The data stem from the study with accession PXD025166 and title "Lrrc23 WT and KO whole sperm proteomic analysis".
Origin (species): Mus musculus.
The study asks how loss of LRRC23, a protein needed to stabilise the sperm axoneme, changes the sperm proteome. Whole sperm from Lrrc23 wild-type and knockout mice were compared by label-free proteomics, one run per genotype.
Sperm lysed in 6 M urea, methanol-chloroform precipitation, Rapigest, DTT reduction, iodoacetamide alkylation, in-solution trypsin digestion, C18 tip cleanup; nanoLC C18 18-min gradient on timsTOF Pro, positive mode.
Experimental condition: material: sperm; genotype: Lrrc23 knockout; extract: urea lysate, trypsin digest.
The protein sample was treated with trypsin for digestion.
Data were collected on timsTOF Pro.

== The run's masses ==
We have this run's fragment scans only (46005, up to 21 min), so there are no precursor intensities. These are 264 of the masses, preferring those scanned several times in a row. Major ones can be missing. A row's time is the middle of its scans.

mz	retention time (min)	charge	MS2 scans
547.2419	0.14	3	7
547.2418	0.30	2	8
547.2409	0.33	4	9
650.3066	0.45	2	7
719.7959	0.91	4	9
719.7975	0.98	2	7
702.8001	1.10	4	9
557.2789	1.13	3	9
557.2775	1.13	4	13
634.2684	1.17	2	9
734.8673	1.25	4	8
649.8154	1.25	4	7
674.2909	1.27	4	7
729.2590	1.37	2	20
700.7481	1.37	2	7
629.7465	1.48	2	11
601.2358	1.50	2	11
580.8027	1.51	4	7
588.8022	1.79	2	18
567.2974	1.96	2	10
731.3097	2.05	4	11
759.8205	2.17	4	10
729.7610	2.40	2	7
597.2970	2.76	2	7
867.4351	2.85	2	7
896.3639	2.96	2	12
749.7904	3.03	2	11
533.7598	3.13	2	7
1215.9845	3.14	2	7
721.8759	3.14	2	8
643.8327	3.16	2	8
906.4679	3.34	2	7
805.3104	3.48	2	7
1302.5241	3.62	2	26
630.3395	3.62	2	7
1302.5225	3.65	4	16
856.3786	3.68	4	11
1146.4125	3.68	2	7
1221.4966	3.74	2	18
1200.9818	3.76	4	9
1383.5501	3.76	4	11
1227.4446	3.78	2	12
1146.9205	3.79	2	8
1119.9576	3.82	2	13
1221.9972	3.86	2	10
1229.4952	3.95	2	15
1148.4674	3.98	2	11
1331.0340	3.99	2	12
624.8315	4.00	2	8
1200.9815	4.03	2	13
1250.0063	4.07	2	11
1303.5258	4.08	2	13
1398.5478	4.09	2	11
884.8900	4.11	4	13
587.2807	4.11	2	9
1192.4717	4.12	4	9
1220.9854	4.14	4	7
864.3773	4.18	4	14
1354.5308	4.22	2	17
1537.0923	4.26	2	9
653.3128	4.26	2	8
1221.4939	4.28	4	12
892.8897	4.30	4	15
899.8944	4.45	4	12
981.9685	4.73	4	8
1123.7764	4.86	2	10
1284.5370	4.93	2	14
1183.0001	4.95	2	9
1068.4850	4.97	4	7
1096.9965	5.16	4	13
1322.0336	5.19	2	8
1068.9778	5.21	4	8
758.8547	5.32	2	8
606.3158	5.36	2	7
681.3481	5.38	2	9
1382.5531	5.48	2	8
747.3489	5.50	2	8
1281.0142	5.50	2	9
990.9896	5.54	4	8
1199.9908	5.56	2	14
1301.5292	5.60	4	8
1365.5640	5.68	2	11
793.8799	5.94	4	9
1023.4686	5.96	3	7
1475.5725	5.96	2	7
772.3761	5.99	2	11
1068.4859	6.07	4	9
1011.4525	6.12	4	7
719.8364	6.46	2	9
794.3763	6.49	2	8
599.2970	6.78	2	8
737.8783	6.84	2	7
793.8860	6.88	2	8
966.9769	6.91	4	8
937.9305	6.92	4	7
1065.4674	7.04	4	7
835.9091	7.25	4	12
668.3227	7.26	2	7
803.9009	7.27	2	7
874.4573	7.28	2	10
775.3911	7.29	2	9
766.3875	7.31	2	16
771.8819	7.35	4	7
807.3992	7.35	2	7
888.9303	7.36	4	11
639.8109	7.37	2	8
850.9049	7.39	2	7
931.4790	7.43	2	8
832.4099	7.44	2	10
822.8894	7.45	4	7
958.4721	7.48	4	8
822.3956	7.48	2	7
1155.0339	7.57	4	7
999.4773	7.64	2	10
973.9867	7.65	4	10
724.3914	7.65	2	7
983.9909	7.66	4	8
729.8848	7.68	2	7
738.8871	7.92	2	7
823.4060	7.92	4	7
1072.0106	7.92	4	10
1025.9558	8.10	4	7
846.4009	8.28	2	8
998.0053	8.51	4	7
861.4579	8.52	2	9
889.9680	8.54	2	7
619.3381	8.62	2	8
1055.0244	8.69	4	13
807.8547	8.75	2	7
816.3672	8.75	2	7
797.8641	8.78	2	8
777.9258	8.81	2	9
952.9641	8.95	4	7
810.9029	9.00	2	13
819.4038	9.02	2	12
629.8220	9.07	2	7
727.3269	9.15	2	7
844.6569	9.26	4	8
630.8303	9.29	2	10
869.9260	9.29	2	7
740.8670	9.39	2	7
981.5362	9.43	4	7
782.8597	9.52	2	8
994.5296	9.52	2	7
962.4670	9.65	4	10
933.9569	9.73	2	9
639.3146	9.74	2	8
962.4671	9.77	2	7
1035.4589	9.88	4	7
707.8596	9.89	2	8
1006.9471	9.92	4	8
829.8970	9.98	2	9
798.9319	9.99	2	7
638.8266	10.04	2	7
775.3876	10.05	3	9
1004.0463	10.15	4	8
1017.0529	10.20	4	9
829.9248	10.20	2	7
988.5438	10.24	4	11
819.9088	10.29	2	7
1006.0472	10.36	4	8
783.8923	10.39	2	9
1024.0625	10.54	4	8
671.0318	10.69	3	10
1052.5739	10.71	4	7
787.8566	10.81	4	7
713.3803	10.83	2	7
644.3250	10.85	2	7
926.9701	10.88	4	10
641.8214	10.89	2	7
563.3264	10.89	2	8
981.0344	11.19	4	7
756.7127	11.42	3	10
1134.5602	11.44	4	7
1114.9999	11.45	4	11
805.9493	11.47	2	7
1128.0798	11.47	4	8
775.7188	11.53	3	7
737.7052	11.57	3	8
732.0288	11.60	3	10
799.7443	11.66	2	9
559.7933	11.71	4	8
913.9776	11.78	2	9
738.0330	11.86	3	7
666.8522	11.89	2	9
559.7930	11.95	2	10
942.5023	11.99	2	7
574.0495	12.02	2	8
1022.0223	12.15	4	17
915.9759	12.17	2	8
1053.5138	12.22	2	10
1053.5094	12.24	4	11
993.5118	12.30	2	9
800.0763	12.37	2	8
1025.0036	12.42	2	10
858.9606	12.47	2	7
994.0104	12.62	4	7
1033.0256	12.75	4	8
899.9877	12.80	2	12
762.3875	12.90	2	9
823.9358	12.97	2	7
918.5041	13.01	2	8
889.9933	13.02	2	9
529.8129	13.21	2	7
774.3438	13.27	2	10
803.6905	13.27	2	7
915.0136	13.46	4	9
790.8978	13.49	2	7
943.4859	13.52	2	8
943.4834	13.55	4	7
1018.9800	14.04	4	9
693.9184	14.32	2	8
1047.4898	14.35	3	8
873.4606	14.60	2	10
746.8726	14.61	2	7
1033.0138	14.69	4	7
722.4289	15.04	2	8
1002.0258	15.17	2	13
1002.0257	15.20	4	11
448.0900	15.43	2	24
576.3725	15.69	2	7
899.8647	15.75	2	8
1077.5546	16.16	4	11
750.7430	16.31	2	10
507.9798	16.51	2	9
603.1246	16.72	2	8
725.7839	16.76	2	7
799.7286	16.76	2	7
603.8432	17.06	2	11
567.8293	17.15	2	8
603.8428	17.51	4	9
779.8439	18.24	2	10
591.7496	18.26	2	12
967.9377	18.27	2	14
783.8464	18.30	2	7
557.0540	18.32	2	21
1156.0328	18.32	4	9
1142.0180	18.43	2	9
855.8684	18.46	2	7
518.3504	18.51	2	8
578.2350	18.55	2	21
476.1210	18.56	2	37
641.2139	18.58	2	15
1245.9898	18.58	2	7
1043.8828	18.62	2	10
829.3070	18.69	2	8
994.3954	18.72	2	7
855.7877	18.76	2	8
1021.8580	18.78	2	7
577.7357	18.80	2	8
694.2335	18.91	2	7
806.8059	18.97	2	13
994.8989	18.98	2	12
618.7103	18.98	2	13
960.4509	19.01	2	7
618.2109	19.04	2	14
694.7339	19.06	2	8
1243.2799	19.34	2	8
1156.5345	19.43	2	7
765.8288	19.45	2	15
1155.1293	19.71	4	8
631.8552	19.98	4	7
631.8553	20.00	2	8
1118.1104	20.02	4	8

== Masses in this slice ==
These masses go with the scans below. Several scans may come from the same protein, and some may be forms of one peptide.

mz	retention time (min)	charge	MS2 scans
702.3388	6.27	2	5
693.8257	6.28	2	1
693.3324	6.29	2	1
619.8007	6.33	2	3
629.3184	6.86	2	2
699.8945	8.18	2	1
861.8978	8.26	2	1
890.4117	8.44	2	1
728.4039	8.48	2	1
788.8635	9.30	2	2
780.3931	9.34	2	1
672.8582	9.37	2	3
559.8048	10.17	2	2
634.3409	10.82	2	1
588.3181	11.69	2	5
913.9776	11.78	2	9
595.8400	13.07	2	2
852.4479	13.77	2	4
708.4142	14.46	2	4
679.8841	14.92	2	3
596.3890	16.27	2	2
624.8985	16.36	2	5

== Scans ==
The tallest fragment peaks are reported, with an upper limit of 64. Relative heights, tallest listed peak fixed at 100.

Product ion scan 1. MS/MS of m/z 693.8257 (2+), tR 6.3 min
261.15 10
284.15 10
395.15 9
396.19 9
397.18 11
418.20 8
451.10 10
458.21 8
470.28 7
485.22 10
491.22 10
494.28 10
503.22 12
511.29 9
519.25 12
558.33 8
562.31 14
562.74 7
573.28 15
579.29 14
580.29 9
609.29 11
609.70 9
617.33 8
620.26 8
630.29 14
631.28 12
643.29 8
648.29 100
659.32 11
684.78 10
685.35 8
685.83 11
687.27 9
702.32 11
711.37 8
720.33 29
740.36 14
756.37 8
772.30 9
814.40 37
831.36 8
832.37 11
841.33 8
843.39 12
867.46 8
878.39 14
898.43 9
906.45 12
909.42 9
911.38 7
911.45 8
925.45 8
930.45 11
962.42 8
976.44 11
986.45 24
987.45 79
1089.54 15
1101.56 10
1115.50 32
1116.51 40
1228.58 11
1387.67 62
Top hit: no confident match

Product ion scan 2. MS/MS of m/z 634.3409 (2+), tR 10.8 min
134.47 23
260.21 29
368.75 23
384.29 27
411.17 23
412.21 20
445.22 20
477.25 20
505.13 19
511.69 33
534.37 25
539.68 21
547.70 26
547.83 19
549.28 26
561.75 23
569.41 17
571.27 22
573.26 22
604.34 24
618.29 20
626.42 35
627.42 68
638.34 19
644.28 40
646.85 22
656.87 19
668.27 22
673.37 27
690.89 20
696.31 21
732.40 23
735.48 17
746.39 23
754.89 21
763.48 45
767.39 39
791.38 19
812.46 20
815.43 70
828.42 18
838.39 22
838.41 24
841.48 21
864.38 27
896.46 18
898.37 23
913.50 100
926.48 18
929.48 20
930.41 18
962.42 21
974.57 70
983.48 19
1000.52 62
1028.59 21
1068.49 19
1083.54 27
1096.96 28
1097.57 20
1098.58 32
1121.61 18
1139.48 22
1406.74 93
Top hit: [Carbamidomethyl]-IPANWTNPLGK
Estimated confidence: 35%
Protein: Tripeptidyl-peptidase 2 (Tpp2, Q64514), if the peptide is right
Ions assigned:
y10++: 549.28
y7: 815.43
y8: 929.48
y9-NH3: 983.48
y9: 1000.52
y10: 1097.57

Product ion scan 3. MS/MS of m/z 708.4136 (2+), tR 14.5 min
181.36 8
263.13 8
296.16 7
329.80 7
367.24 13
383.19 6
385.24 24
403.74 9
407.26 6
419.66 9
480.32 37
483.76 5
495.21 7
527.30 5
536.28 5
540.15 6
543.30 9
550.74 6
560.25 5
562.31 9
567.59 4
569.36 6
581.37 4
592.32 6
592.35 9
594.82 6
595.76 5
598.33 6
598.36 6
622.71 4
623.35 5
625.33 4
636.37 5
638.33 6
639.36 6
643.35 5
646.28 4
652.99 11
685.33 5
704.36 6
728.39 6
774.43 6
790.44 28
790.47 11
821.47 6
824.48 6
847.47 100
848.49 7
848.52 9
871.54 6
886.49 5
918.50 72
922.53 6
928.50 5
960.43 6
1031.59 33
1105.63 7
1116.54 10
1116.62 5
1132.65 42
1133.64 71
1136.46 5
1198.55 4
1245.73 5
Top hit: [Carbamidomethyl]-IITLAGPTNAIFK
Estimated confidence: 85%
Protein: Poly(rC)-binding protein 2 (Pcbp2, Q61990)
Ions assigned:
b3-H2O: 367.24
b3: 385.24
y3: 407.26
b4-H2O: 480.32
b5: 569.36
y5: 592.35
y12++: 623.35
y7: 790.44
b8: 824.48
y8: 847.47
y9: 918.50
y10: 1031.59
b11-NH3: 1105.63
y11: 1132.65
y12: 1245.73

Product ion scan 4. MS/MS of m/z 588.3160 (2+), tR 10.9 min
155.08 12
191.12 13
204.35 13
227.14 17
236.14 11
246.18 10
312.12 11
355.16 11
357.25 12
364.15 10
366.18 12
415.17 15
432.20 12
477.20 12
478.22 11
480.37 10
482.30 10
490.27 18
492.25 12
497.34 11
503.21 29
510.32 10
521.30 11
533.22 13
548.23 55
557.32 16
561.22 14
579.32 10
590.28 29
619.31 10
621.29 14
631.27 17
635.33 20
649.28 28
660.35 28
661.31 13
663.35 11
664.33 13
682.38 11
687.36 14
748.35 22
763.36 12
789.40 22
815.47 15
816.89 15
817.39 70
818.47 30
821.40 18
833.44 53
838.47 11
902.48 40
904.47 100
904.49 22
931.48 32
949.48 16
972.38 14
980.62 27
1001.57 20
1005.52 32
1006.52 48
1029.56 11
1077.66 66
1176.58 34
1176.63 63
Top hit: [Carbamidomethyl]-LTAFEEAIPK
Estimated confidence: 90%
Protein: Aspartyl aminopeptidase (Dnpep, Q9Z2W0)
Ions assigned:
y2-NH3: 227.14
y3: 357.25
int. AFEE: 477.20
b4: 490.27
y5: 557.32
parent-H2O++: 579.32
b5: 619.31
b6: 748.35
y7: 833.44
y8: 904.47
y9: 1005.52

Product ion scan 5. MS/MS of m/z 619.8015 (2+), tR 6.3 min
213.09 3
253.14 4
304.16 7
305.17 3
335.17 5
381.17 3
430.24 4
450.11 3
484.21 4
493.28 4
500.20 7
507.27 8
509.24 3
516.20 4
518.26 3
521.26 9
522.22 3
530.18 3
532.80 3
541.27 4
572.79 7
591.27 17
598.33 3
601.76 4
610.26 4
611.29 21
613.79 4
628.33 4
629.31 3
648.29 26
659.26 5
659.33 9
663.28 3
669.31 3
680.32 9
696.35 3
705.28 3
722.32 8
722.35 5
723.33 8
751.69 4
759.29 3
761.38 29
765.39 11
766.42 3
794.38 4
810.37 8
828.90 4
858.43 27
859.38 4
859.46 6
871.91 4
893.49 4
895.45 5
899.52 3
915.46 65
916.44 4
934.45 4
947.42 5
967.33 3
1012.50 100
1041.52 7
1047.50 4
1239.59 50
Top hit: PEPGPLGATDER
Estimated confidence: 99%
Protein: Aspartyl aminopeptidase (Dnpep, Q9Z2W0)
Ions assigned:
y2: 304.16
b4: 381.17
int. PGPLGA: 493.28
y5: 591.27
parent-NH3++: 611.29
y6: 648.29
y7: 761.38
y8: 858.43
y9: 915.46
y10: 1012.50

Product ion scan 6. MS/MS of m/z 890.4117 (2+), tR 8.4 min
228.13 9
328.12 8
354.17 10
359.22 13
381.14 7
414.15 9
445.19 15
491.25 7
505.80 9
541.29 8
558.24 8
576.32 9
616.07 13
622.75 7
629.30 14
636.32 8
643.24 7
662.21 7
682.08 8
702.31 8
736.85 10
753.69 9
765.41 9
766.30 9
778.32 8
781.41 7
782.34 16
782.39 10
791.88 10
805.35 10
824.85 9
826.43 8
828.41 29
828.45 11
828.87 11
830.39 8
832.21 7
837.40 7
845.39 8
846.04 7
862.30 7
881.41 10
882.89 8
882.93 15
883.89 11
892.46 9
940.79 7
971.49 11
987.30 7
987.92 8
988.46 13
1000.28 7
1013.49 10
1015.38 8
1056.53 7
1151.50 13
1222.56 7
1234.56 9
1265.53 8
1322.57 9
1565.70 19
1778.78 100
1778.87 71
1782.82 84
Top hit: [Carbamidomethyl]-IGC[Carbamidomethyl]GIAYC[Carbamidomethyl]PNQDNLK
Estimated confidence: 40%
Protein: Cysteine-rich secretory protein 2 (Crisp2, P16563), if the peptide is right
Ions assigned:
b2: 228.13
b4: 445.19
b6: 629.30
y14++: 805.35
y7: 828.41
parent-H2O++: 881.41
y8: 988.46
y9: 1151.50
y10: 1222.56

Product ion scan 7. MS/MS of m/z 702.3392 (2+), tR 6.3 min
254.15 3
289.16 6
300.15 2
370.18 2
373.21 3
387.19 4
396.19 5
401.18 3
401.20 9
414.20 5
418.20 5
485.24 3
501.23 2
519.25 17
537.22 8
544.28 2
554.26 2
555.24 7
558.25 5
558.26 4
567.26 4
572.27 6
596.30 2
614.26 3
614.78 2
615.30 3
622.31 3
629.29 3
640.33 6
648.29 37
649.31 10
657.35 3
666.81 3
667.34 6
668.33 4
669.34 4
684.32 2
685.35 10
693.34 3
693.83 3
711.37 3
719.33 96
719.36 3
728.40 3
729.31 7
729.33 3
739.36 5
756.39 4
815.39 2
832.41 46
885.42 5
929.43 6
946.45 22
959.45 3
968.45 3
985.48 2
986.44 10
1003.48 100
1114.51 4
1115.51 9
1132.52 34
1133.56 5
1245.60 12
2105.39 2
Top hit: ASLEGNLAETENR
Estimated confidence: 99%
Protein: Keratin, type I cytoskeletal 17 (KRT17, Q04695, Homo sapiens) (or a close relative), a common contaminant
Ions assigned:
b3-H2O: 254.15
y2: 289.16
int. LEG: 300.15
a4: 373.21
b4: 401.20
y3: 418.20
y4-H2O: 501.23
y4: 519.25
b6-H2O: 554.26
b6-NH3: 555.24
y10-NH3++: 558.25
b6: 572.27
y11-NH3++: 614.78
y5: 648.29
a7: 657.35
y12++: 666.81
b7-H2O: 667.34
b7-NH3: 668.33
b7: 685.35
parent-H2O++: 693.34
parent-NH3++: 693.83
y6: 719.33
a8: 728.40
b8-NH3: 739.36
b8: 756.39
y7-NH3: 815.39
y7: 832.41
b9: 885.42
y8-NH3: 929.43
y8: 946.45
y9-H2O: 985.48
y9-NH3: 986.44
y9: 1003.48
y10-H2O: 1114.51
b11: 1115.51
y10: 1132.52
y11: 1245.60

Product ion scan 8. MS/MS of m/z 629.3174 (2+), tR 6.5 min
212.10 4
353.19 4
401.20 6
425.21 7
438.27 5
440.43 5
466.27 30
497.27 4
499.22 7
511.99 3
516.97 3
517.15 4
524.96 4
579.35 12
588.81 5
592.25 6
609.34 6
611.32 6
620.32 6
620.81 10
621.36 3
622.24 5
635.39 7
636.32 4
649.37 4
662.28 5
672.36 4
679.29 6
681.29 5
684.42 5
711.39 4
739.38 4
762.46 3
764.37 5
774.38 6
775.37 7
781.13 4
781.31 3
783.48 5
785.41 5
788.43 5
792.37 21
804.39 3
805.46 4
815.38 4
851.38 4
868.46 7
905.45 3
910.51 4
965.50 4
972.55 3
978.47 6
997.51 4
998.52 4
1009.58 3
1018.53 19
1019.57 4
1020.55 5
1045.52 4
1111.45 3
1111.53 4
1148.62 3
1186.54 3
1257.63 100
Top hit: QE[Dehydrated]LILSNSEDK
Estimated confidence: 90%
Protein: Coatomer subunit alpha (Copa, Q8CIE6)
Ions assigned:
a2: 212.10
b3: 353.19
a4: 438.27
b4: 466.27
b5: 579.35
y5: 592.25
parent-H2O++: 620.32
parent-NH3++: 620.81
y6: 679.29
y7-H2O: 774.38
y7: 792.37
y8: 905.45
b9-H2O: 978.47
y9: 1018.53
b10: 1111.53
parent: 1257.63

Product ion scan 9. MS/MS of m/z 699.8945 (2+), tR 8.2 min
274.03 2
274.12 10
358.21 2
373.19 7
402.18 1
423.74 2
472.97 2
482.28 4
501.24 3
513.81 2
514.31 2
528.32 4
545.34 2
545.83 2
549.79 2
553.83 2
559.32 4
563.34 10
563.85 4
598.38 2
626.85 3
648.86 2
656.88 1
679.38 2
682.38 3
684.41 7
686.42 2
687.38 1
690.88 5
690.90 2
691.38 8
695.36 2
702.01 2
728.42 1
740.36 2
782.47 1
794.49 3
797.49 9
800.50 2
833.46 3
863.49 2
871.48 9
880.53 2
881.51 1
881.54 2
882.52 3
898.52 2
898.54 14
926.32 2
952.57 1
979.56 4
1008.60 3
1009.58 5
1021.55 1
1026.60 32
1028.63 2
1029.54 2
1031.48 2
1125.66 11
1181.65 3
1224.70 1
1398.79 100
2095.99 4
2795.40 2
Top hit: SWVQTLRPVNAK
Estimated confidence: 99%
Protein: Tripeptidyl-peptidase 2 (Tpp2, Q64514)
Ions assigned:
b2: 274.12
b3: 373.19
b4: 501.24
y9++: 513.81
y9++ M+1: 514.31
y5: 528.32
y10++: 563.34
b11++: 626.85
y6: 684.41
parent-H2O++: 690.88
parent-NH3++: 691.38
y7: 797.49
b7: 871.48
y8-H2O: 880.53
y8-NH3: 881.51
y8: 898.54
y9-H2O: 1008.60
y9-NH3: 1009.58
y9: 1026.60
y10: 1125.66
b10: 1181.65
parent: 1398.79

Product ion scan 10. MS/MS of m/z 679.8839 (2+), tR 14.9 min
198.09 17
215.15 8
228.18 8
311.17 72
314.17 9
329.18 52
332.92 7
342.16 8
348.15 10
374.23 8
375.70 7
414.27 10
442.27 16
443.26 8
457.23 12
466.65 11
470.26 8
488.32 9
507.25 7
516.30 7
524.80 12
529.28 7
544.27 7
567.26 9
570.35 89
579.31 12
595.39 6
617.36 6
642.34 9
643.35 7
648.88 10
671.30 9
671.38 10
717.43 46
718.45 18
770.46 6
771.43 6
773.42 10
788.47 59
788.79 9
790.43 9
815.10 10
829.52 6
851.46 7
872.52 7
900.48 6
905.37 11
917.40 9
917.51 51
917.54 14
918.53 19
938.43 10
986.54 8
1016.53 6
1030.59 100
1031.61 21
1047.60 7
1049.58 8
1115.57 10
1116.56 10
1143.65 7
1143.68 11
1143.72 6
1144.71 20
Top hit: [Carbamidomethyl]-GTLIEAFPVLGGK
Estimated confidence: 70%
Protein: Tripeptidyl-peptidase 2 (Tpp2, Q64514), if the peptide is right
Ions assigned:
b2-H2O: 198.09
b3-H2O: 311.17
int. IEA: 314.17
b3: 329.18
int. EAF: 348.15
y4: 374.23
a4: 414.27
b4: 442.27
y6: 570.35
b6: 642.34
parent-NH3++: 671.38
y7: 717.43
y8-NH3: 771.43
y8: 788.47
y9-NH3: 900.48
y9: 917.51
y10: 1030.59
y11: 1143.68

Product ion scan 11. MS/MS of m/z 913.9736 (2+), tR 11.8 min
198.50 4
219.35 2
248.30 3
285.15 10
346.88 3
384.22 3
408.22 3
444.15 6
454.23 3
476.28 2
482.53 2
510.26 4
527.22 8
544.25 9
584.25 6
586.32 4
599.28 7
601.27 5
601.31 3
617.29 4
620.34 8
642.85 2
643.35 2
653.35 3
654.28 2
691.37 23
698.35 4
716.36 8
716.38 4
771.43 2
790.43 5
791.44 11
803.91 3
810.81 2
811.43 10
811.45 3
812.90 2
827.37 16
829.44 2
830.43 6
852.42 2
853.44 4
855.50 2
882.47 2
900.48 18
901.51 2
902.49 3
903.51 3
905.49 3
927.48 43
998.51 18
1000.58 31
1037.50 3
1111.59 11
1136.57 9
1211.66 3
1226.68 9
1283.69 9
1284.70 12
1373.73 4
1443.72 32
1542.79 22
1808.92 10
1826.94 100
Top hit: [Carbamidomethyl]-GGLVC[Carbamidomethyl]GPEPLVAGSTLSR
Estimated confidence: 60%
Ions assigned:
b3: 285.15
b4: 384.22
int. C[Carbamidomethyl]GPE: 444.15
y4: 476.28
b5: 544.25
b6: 601.27
y6: 620.34
y7: 691.37
y8: 790.43
b8: 827.37
y10: 1000.58
b10: 1037.50
b11: 1136.57
y12: 1226.68
y13: 1283.69
y13 M+1: 1284.70
y14: 1443.72
y15: 1542.79
parent: 1826.94

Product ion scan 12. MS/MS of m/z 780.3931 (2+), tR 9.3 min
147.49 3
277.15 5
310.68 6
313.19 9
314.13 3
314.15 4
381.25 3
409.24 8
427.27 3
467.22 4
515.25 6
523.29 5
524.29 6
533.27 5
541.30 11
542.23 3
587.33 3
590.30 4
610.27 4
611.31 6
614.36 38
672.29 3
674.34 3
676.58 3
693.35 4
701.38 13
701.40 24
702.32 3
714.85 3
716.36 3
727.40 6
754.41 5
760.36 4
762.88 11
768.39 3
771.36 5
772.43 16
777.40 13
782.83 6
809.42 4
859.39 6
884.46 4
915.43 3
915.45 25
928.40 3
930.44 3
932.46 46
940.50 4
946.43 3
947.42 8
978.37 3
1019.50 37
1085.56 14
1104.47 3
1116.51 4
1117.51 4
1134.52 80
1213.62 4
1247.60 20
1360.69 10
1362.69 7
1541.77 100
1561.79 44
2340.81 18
Top hit: QALIDSC[Carbamidomethyl]ASPASLAR
Estimated confidence: 99%
Protein: Aspartyl aminopeptidase (Dnpep, Q9Z2W0)
Ions assigned:
b3: 313.19
b4-NH3: 409.24
b5-H2O: 523.29
b5: 541.30
b6-NH3: 611.31
y6: 614.36
y7: 701.40
y14++: 716.36
y8-H2O: 754.41
y8: 772.43
b8: 859.39
y9-NH3: 915.43
y9: 932.46
b9: 946.43
y10: 1019.50
y11-H2O: 1116.51
y11-NH3: 1117.51
y11: 1134.52
y12: 1247.60
y13: 1360.69

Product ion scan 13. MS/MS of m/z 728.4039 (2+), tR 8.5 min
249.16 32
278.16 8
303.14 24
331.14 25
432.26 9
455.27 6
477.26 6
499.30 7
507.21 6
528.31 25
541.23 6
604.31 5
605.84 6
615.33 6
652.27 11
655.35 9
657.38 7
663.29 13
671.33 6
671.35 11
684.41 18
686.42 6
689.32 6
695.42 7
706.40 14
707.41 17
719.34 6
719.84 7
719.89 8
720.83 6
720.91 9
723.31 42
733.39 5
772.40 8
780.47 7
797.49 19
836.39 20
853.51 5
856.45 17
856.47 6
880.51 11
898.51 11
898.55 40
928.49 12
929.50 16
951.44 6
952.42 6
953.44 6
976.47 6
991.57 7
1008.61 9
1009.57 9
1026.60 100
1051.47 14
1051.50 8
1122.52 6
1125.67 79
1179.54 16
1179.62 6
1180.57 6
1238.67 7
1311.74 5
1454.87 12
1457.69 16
Compared with scan 9, this peptide measures about 57.02 Da heavier. Shared peaks include scan 9's y5, y6, y7, y8, y9 and y10. Moved by the same mass, divided by the ion's charge: that scan's b2 to 331.14, b7 to 928.49, b10 to 1238.67, b11++ to 655.35.
Top hit: [Carbamidomethyl]-SWVQTLRPVNAK
Estimated confidence: 60%
Protein: Tripeptidyl-peptidase 2 (Tpp2, Q64514), if the peptide is right
Ions assigned:
a2: 303.14
b2: 331.14
int. QTLR: 499.30
y5: 528.31
b4-NH3: 541.23
b11++: 655.35
y6: 684.41
parent-NH3++: 719.89
b6: 772.40
y7-NH3: 780.47
y7: 797.49
y8: 898.55
b7: 928.49
y9-H2O: 1008.61
y9-NH3: 1009.57
y9: 1026.60
y10: 1125.67
b10: 1238.67
y11: 1311.74

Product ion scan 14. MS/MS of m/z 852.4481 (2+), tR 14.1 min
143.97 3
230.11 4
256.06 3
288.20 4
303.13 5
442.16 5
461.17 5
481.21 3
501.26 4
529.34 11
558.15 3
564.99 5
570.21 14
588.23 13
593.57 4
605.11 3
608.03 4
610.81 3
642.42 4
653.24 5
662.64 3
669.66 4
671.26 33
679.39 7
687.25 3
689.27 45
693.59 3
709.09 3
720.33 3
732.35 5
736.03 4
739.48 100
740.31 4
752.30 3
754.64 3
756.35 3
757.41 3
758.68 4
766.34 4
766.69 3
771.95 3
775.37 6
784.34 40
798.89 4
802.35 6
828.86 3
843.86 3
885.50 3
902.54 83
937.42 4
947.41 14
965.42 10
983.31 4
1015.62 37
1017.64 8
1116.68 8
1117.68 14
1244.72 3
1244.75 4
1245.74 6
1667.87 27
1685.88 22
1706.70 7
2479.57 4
Top hit: [Carbamidomethyl]-DGTEQTIYPIQIIR
Estimated confidence: 65%
Protein: Probable inactive serine protease 37 (Prss37, Q9DAA4), if the peptide is right
Ions assigned:
int. QT: 230.11
y2: 288.20
a3: 303.13
b4-H2O: 442.16
y4: 529.34
b5-H2O: 570.21
b5: 588.23
y5: 642.42
b6-H2O: 671.26
b6: 689.27
y6: 739.48
y13-H2O++: 757.41
b7-H2O: 784.34
b7: 802.35
y7: 902.54
a8: 937.42
b8-H2O: 947.41
b8: 965.42
y8: 1015.62
y9: 1116.68
y10: 1244.75

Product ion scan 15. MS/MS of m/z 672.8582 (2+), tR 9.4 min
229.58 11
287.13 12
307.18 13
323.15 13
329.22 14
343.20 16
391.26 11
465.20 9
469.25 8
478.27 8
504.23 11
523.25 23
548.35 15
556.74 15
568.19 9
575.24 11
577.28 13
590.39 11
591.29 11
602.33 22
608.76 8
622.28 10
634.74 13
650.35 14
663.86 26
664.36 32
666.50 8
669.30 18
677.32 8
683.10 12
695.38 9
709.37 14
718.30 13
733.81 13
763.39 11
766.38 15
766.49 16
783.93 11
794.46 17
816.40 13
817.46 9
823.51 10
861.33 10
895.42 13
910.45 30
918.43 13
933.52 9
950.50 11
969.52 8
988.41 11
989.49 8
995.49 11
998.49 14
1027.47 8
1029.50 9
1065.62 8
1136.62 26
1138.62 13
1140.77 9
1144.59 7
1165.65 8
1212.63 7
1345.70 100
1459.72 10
Top hit: HALIIYD[Carbamidomethyl]DLSK
Estimated confidence: 20%
Other contenders: HALIIYDD[Carbamidomethyl]LSK (prob. 15%)
The fragments leave the site open.
Protein: ATP synthase F(1) complex subunit alpha, mitochondrial (Atp5f1a, Q03265), if the peptide is right
Ions assigned (first sequence):
y3-H2O: 329.22
b5: 548.35
parent-H2O++: 663.86
parent-H2O++ M+1: 664.36
y7: 910.45
b8: 998.49
y9: 1136.62

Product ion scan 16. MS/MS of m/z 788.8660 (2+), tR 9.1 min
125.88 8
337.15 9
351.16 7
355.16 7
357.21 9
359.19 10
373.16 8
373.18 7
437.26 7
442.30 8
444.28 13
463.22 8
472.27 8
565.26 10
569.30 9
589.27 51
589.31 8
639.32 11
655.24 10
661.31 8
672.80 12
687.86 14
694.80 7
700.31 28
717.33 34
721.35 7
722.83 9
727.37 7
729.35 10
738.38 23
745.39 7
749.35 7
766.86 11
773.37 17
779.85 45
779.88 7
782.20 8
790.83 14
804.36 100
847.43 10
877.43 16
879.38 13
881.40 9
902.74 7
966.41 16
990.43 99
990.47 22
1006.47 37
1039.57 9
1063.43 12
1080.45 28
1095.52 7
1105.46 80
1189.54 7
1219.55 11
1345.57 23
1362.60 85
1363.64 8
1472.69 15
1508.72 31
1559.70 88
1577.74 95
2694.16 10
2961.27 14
Top hit: TLSGLDWSQENNGR
Estimated confidence: 99%
Protein: Probable inactive serine protease 37 (Prss37, Q9DAA4)
Ions assigned:
b4: 359.19
a5: 444.28
b5: 472.27
b6-H2O: 569.30
y5: 589.27
y12-H2O++: 672.80
y6-NH3: 700.31
y6: 717.33
y13-H2O++: 729.35
b7: 773.37
parent-H2O++: 779.88
y7: 804.36
y8: 990.43
y9: 1105.46
y12-NH3: 1345.57
y12: 1362.60

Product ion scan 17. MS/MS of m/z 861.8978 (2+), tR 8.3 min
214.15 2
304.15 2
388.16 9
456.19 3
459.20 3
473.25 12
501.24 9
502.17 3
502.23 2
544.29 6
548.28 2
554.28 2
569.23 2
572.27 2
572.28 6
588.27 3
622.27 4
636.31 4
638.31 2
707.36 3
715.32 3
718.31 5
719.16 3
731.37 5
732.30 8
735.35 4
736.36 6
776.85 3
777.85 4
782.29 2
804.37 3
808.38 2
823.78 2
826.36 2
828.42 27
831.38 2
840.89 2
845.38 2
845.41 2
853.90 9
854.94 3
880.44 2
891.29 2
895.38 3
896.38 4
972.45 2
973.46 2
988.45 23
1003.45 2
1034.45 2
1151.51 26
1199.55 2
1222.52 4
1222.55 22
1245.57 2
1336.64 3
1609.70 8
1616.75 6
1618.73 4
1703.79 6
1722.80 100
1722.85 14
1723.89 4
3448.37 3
Top hit: IGC[Carbamidomethyl]GIAYC[Carbamidomethyl]PNQDNLK
Estimated confidence: 99%
Protein: Cysteine-rich secretory protein 2 (Crisp2, P16563)
Ions assigned:
b4: 388.16
b5: 501.24
a6: 544.29
b6-H2O: 554.28
int. PNQDN: 569.23
b6: 572.28
a7: 707.36
y6: 731.37
b7: 735.35
y13++: 776.85
y7: 828.42
b8: 895.38
y8: 988.45
y9: 1151.51
y10: 1222.55
y14: 1609.70
parent: 1722.80

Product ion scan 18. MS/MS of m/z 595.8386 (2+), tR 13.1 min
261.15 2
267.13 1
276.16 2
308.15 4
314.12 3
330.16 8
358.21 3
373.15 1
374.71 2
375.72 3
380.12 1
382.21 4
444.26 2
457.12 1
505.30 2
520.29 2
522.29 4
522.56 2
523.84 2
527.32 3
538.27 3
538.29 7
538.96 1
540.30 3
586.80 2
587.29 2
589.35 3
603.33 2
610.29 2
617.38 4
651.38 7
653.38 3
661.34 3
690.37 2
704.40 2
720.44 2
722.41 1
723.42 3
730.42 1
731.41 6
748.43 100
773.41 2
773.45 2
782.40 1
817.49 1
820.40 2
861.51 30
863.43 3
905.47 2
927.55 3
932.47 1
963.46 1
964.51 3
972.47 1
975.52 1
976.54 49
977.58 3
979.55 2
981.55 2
Top hit: TLDLPIYVTR
Estimated confidence: 99%
Protein: Coatomer subunit alpha (Copa, Q8CIE6)
Ions assigned:
y2: 276.16
b3: 330.16
y3-NH3: 358.21
y6++: 374.71
b5-H2O: 522.29
y4: 538.29
b5: 540.30
y5: 651.38
b6: 653.38
y6-H2O: 730.42
y6-NH3: 731.41
y6: 748.43
y7: 861.51
y8: 976.54

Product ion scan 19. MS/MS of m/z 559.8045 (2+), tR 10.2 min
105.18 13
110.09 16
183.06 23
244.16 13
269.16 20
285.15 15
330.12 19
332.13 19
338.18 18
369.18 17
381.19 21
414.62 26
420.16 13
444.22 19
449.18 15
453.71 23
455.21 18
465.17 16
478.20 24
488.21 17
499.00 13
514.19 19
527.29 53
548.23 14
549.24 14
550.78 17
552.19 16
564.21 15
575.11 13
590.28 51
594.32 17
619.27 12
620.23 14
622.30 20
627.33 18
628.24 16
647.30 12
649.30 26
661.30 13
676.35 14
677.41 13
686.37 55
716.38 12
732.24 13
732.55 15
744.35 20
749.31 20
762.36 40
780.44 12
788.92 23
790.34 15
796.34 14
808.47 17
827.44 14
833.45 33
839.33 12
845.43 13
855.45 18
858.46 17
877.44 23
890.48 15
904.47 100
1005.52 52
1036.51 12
Compared with scan 4, the neutral mass is about 57.02 Da lighter. Shared peaks include scan 4's y7, y8 and y9.
Top hit: LTAFEEAIPK
Estimated confidence: 98%
Protein: Aspartyl aminopeptidase (Dnpep, Q9Z2W0)
Ions assigned:
y2: 244.16
y8-NH3++: 444.22
y6: 686.37
b7-H2O: 744.35
b7: 762.36
y7: 833.45
y8: 904.47
y9: 1005.52

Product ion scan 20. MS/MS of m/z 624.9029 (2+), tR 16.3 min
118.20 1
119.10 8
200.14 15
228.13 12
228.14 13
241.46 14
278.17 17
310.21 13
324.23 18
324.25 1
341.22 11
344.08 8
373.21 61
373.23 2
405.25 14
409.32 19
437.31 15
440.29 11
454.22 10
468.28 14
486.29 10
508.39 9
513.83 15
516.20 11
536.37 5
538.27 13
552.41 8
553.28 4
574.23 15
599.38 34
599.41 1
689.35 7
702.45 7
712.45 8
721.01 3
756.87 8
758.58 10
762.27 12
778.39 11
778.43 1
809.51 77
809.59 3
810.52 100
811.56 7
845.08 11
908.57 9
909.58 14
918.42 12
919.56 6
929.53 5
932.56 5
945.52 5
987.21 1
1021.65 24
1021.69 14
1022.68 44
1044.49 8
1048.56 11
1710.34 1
Top hit: [Carbamidomethyl]-GLLVPILLPEK
Estimated confidence: 70%
Protein: Mannose-P-dolichol utilization defect 1 protein (Mpdu1, Q9R0Q9), if the peptide is right
Ions assigned:
a2: 200.14
b2: 228.13
int. LVP: 310.21
b3: 341.22
y3: 373.21
y7++: 405.25
b4: 440.29
y4-H2O: 468.28
y4: 486.29
y5: 599.38
y6: 712.45
y7: 809.51
y8: 908.57
y9: 1021.65

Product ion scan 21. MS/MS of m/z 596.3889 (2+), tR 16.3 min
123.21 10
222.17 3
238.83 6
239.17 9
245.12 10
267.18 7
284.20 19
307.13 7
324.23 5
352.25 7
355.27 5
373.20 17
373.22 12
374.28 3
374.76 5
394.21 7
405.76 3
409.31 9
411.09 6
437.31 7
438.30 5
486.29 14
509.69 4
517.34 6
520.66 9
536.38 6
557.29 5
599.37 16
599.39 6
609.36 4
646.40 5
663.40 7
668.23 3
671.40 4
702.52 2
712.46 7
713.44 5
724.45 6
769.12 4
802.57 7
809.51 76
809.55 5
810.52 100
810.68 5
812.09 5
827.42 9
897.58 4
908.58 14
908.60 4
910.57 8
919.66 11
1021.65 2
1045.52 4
Top hit: GLLVPILLPEK
Estimated confidence: 99%
Protein: Mannose-P-dolichol utilization defect 1 protein (Mpdu1, Q9R0Q9)
Ions assigned:
b3: 284.20
y3: 373.20
int. PILL: 437.31
y4: 486.29
y5: 599.37
y6: 712.46
y7: 809.51
y8: 908.58
y9: 1021.65

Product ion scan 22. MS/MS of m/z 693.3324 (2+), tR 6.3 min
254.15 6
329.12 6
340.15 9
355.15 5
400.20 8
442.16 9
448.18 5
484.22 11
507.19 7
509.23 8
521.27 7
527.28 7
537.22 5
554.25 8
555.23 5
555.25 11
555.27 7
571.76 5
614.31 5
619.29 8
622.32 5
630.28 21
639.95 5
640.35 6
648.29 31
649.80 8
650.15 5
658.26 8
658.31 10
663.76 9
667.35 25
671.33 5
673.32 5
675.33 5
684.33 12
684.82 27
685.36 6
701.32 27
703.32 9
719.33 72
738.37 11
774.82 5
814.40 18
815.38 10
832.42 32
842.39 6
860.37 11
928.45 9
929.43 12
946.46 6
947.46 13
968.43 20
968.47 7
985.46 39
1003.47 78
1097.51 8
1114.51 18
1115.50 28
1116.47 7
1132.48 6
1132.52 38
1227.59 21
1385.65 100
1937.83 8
Compared with scan 7, the neutral mass is about 18.01 Da lighter. Shared peaks include that scan's y5, y6, y7, y8, y9 and y10. Shifted by that mass: scan 7's b6 to 554.25, b7 to 667.35, b8 to 738.37, b11 to 1097.51.
Top hit: AS[Dehydrated]LEGNLAETENR
Estimated confidence: 70%
Other contenders: ASLE[Dehydrated]GNLAETENR (prob. 5%)
The fragments leave the site open.
Protein: Keratin, type I cytoskeletal 17 (KRT17, Q04695, Homo sapiens) (or a close relative), a common contaminant, if the peptide is right
Ions assigned (first sequence):
b3: 254.15
y3-H2O: 400.20
b6-NH3: 537.22
b6: 554.25
y5-H2O: 630.28
y5: 648.29
b7: 667.35
parent-H2O++: 684.33
parent-NH3++: 684.82
y6-H2O: 701.32
y6: 719.33
b8: 738.37
y7-H2O: 814.40
y7-NH3: 815.38
y7: 832.42
y8-H2O: 928.45
y8-NH3: 929.43
y8: 946.46
b10: 968.47
y9-H2O: 985.46
y9: 1003.47
b11: 1097.51
y10-H2O: 1114.51
y10-NH3: 1115.50
y10: 1132.52
y11-H2O: 1227.59
parent: 1385.65

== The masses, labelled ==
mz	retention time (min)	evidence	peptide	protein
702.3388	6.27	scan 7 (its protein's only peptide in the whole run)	ASLEGNLAETENR	KRT17 of Homo sapiens (or a close relative), a contaminant (rests on one peptide)
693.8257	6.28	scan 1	unlabelled	-
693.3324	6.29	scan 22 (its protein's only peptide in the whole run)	AS[Dehydrated]LEGNLAETENR (uncertain)	KRT17 of Homo sapiens (or a close relative), a contaminant, if the peptide is right (rests on one peptide)
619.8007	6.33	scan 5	PEPGPLGATDER	Dnpep
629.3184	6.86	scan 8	QE[Dehydrated]LILSNSEDK	Copa
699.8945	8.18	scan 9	SWVQTLRPVNAK	Tpp2
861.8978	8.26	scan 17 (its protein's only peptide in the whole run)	IGC[Carbamidomethyl]GIAYC[Carbamidomethyl]PNQDNLK	Crisp2 (rests on one peptide)
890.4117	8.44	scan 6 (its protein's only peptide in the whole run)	[Carbamidomethyl]-IGC[Carbamidomethyl]GIAYC[Carbamidomethyl]PNQDNLK (only a guess)	Crisp2, if the peptide is right (rests on one peptide)
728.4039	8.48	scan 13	[Carbamidomethyl]-SWVQTLRPVNAK (uncertain)	Tpp2, if the peptide is right
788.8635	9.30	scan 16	TLSGLDWSQENNGR	Prss37
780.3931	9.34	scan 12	QALIDSC[Carbamidomethyl]ASPASLAR	Dnpep
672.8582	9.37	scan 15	HALIIYD[Carbamidomethyl]DLSK (only a guess)	Atp5f1a, if the peptide is right
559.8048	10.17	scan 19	LTAFEEAIPK	Dnpep
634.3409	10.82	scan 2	[Carbamidomethyl]-IPANWTNPLGK (only a guess)	Tpp2, if the peptide is right
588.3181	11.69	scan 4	[Carbamidomethyl]-LTAFEEAIPK	Dnpep
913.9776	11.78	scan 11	[Carbamidomethyl]-GGLVC[Carbamidomethyl]GPEPLVAGSTLSR (uncertain)	-
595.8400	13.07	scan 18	TLDLPIYVTR	Copa
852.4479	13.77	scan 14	[Carbamidomethyl]-DGTEQTIYPIQIIR (uncertain)	Prss37, if the peptide is right
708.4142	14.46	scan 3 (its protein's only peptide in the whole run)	[Carbamidomethyl]-IITLAGPTNAIFK	Pcbp2 (rests on one peptide)
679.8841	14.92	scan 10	[Carbamidomethyl]-GTLIEAFPVLGGK (uncertain)	Tpp2, if the peptide is right
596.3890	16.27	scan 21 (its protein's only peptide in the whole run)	GLLVPILLPEK	Mpdu1 (rests on one peptide)
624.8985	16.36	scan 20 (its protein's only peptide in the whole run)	[Carbamidomethyl]-GLLVPILLPEK (uncertain)	Mpdu1, if the peptide is right (rests on one peptide)

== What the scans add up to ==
- Scans 4, 5, 12 and 19: 3 peptides of Aspartyl aminopeptidase (Dnpep, Q9Z2W0). These scans cover residues 202-213, 272-286 and 328-337 of its 473 residues.
- Scans 8 and 18: 2 peptides of Coatomer subunit alpha (Copa, Q8CIE6). These scans cover residues 261-271 and 563-572 of its 1224 residues.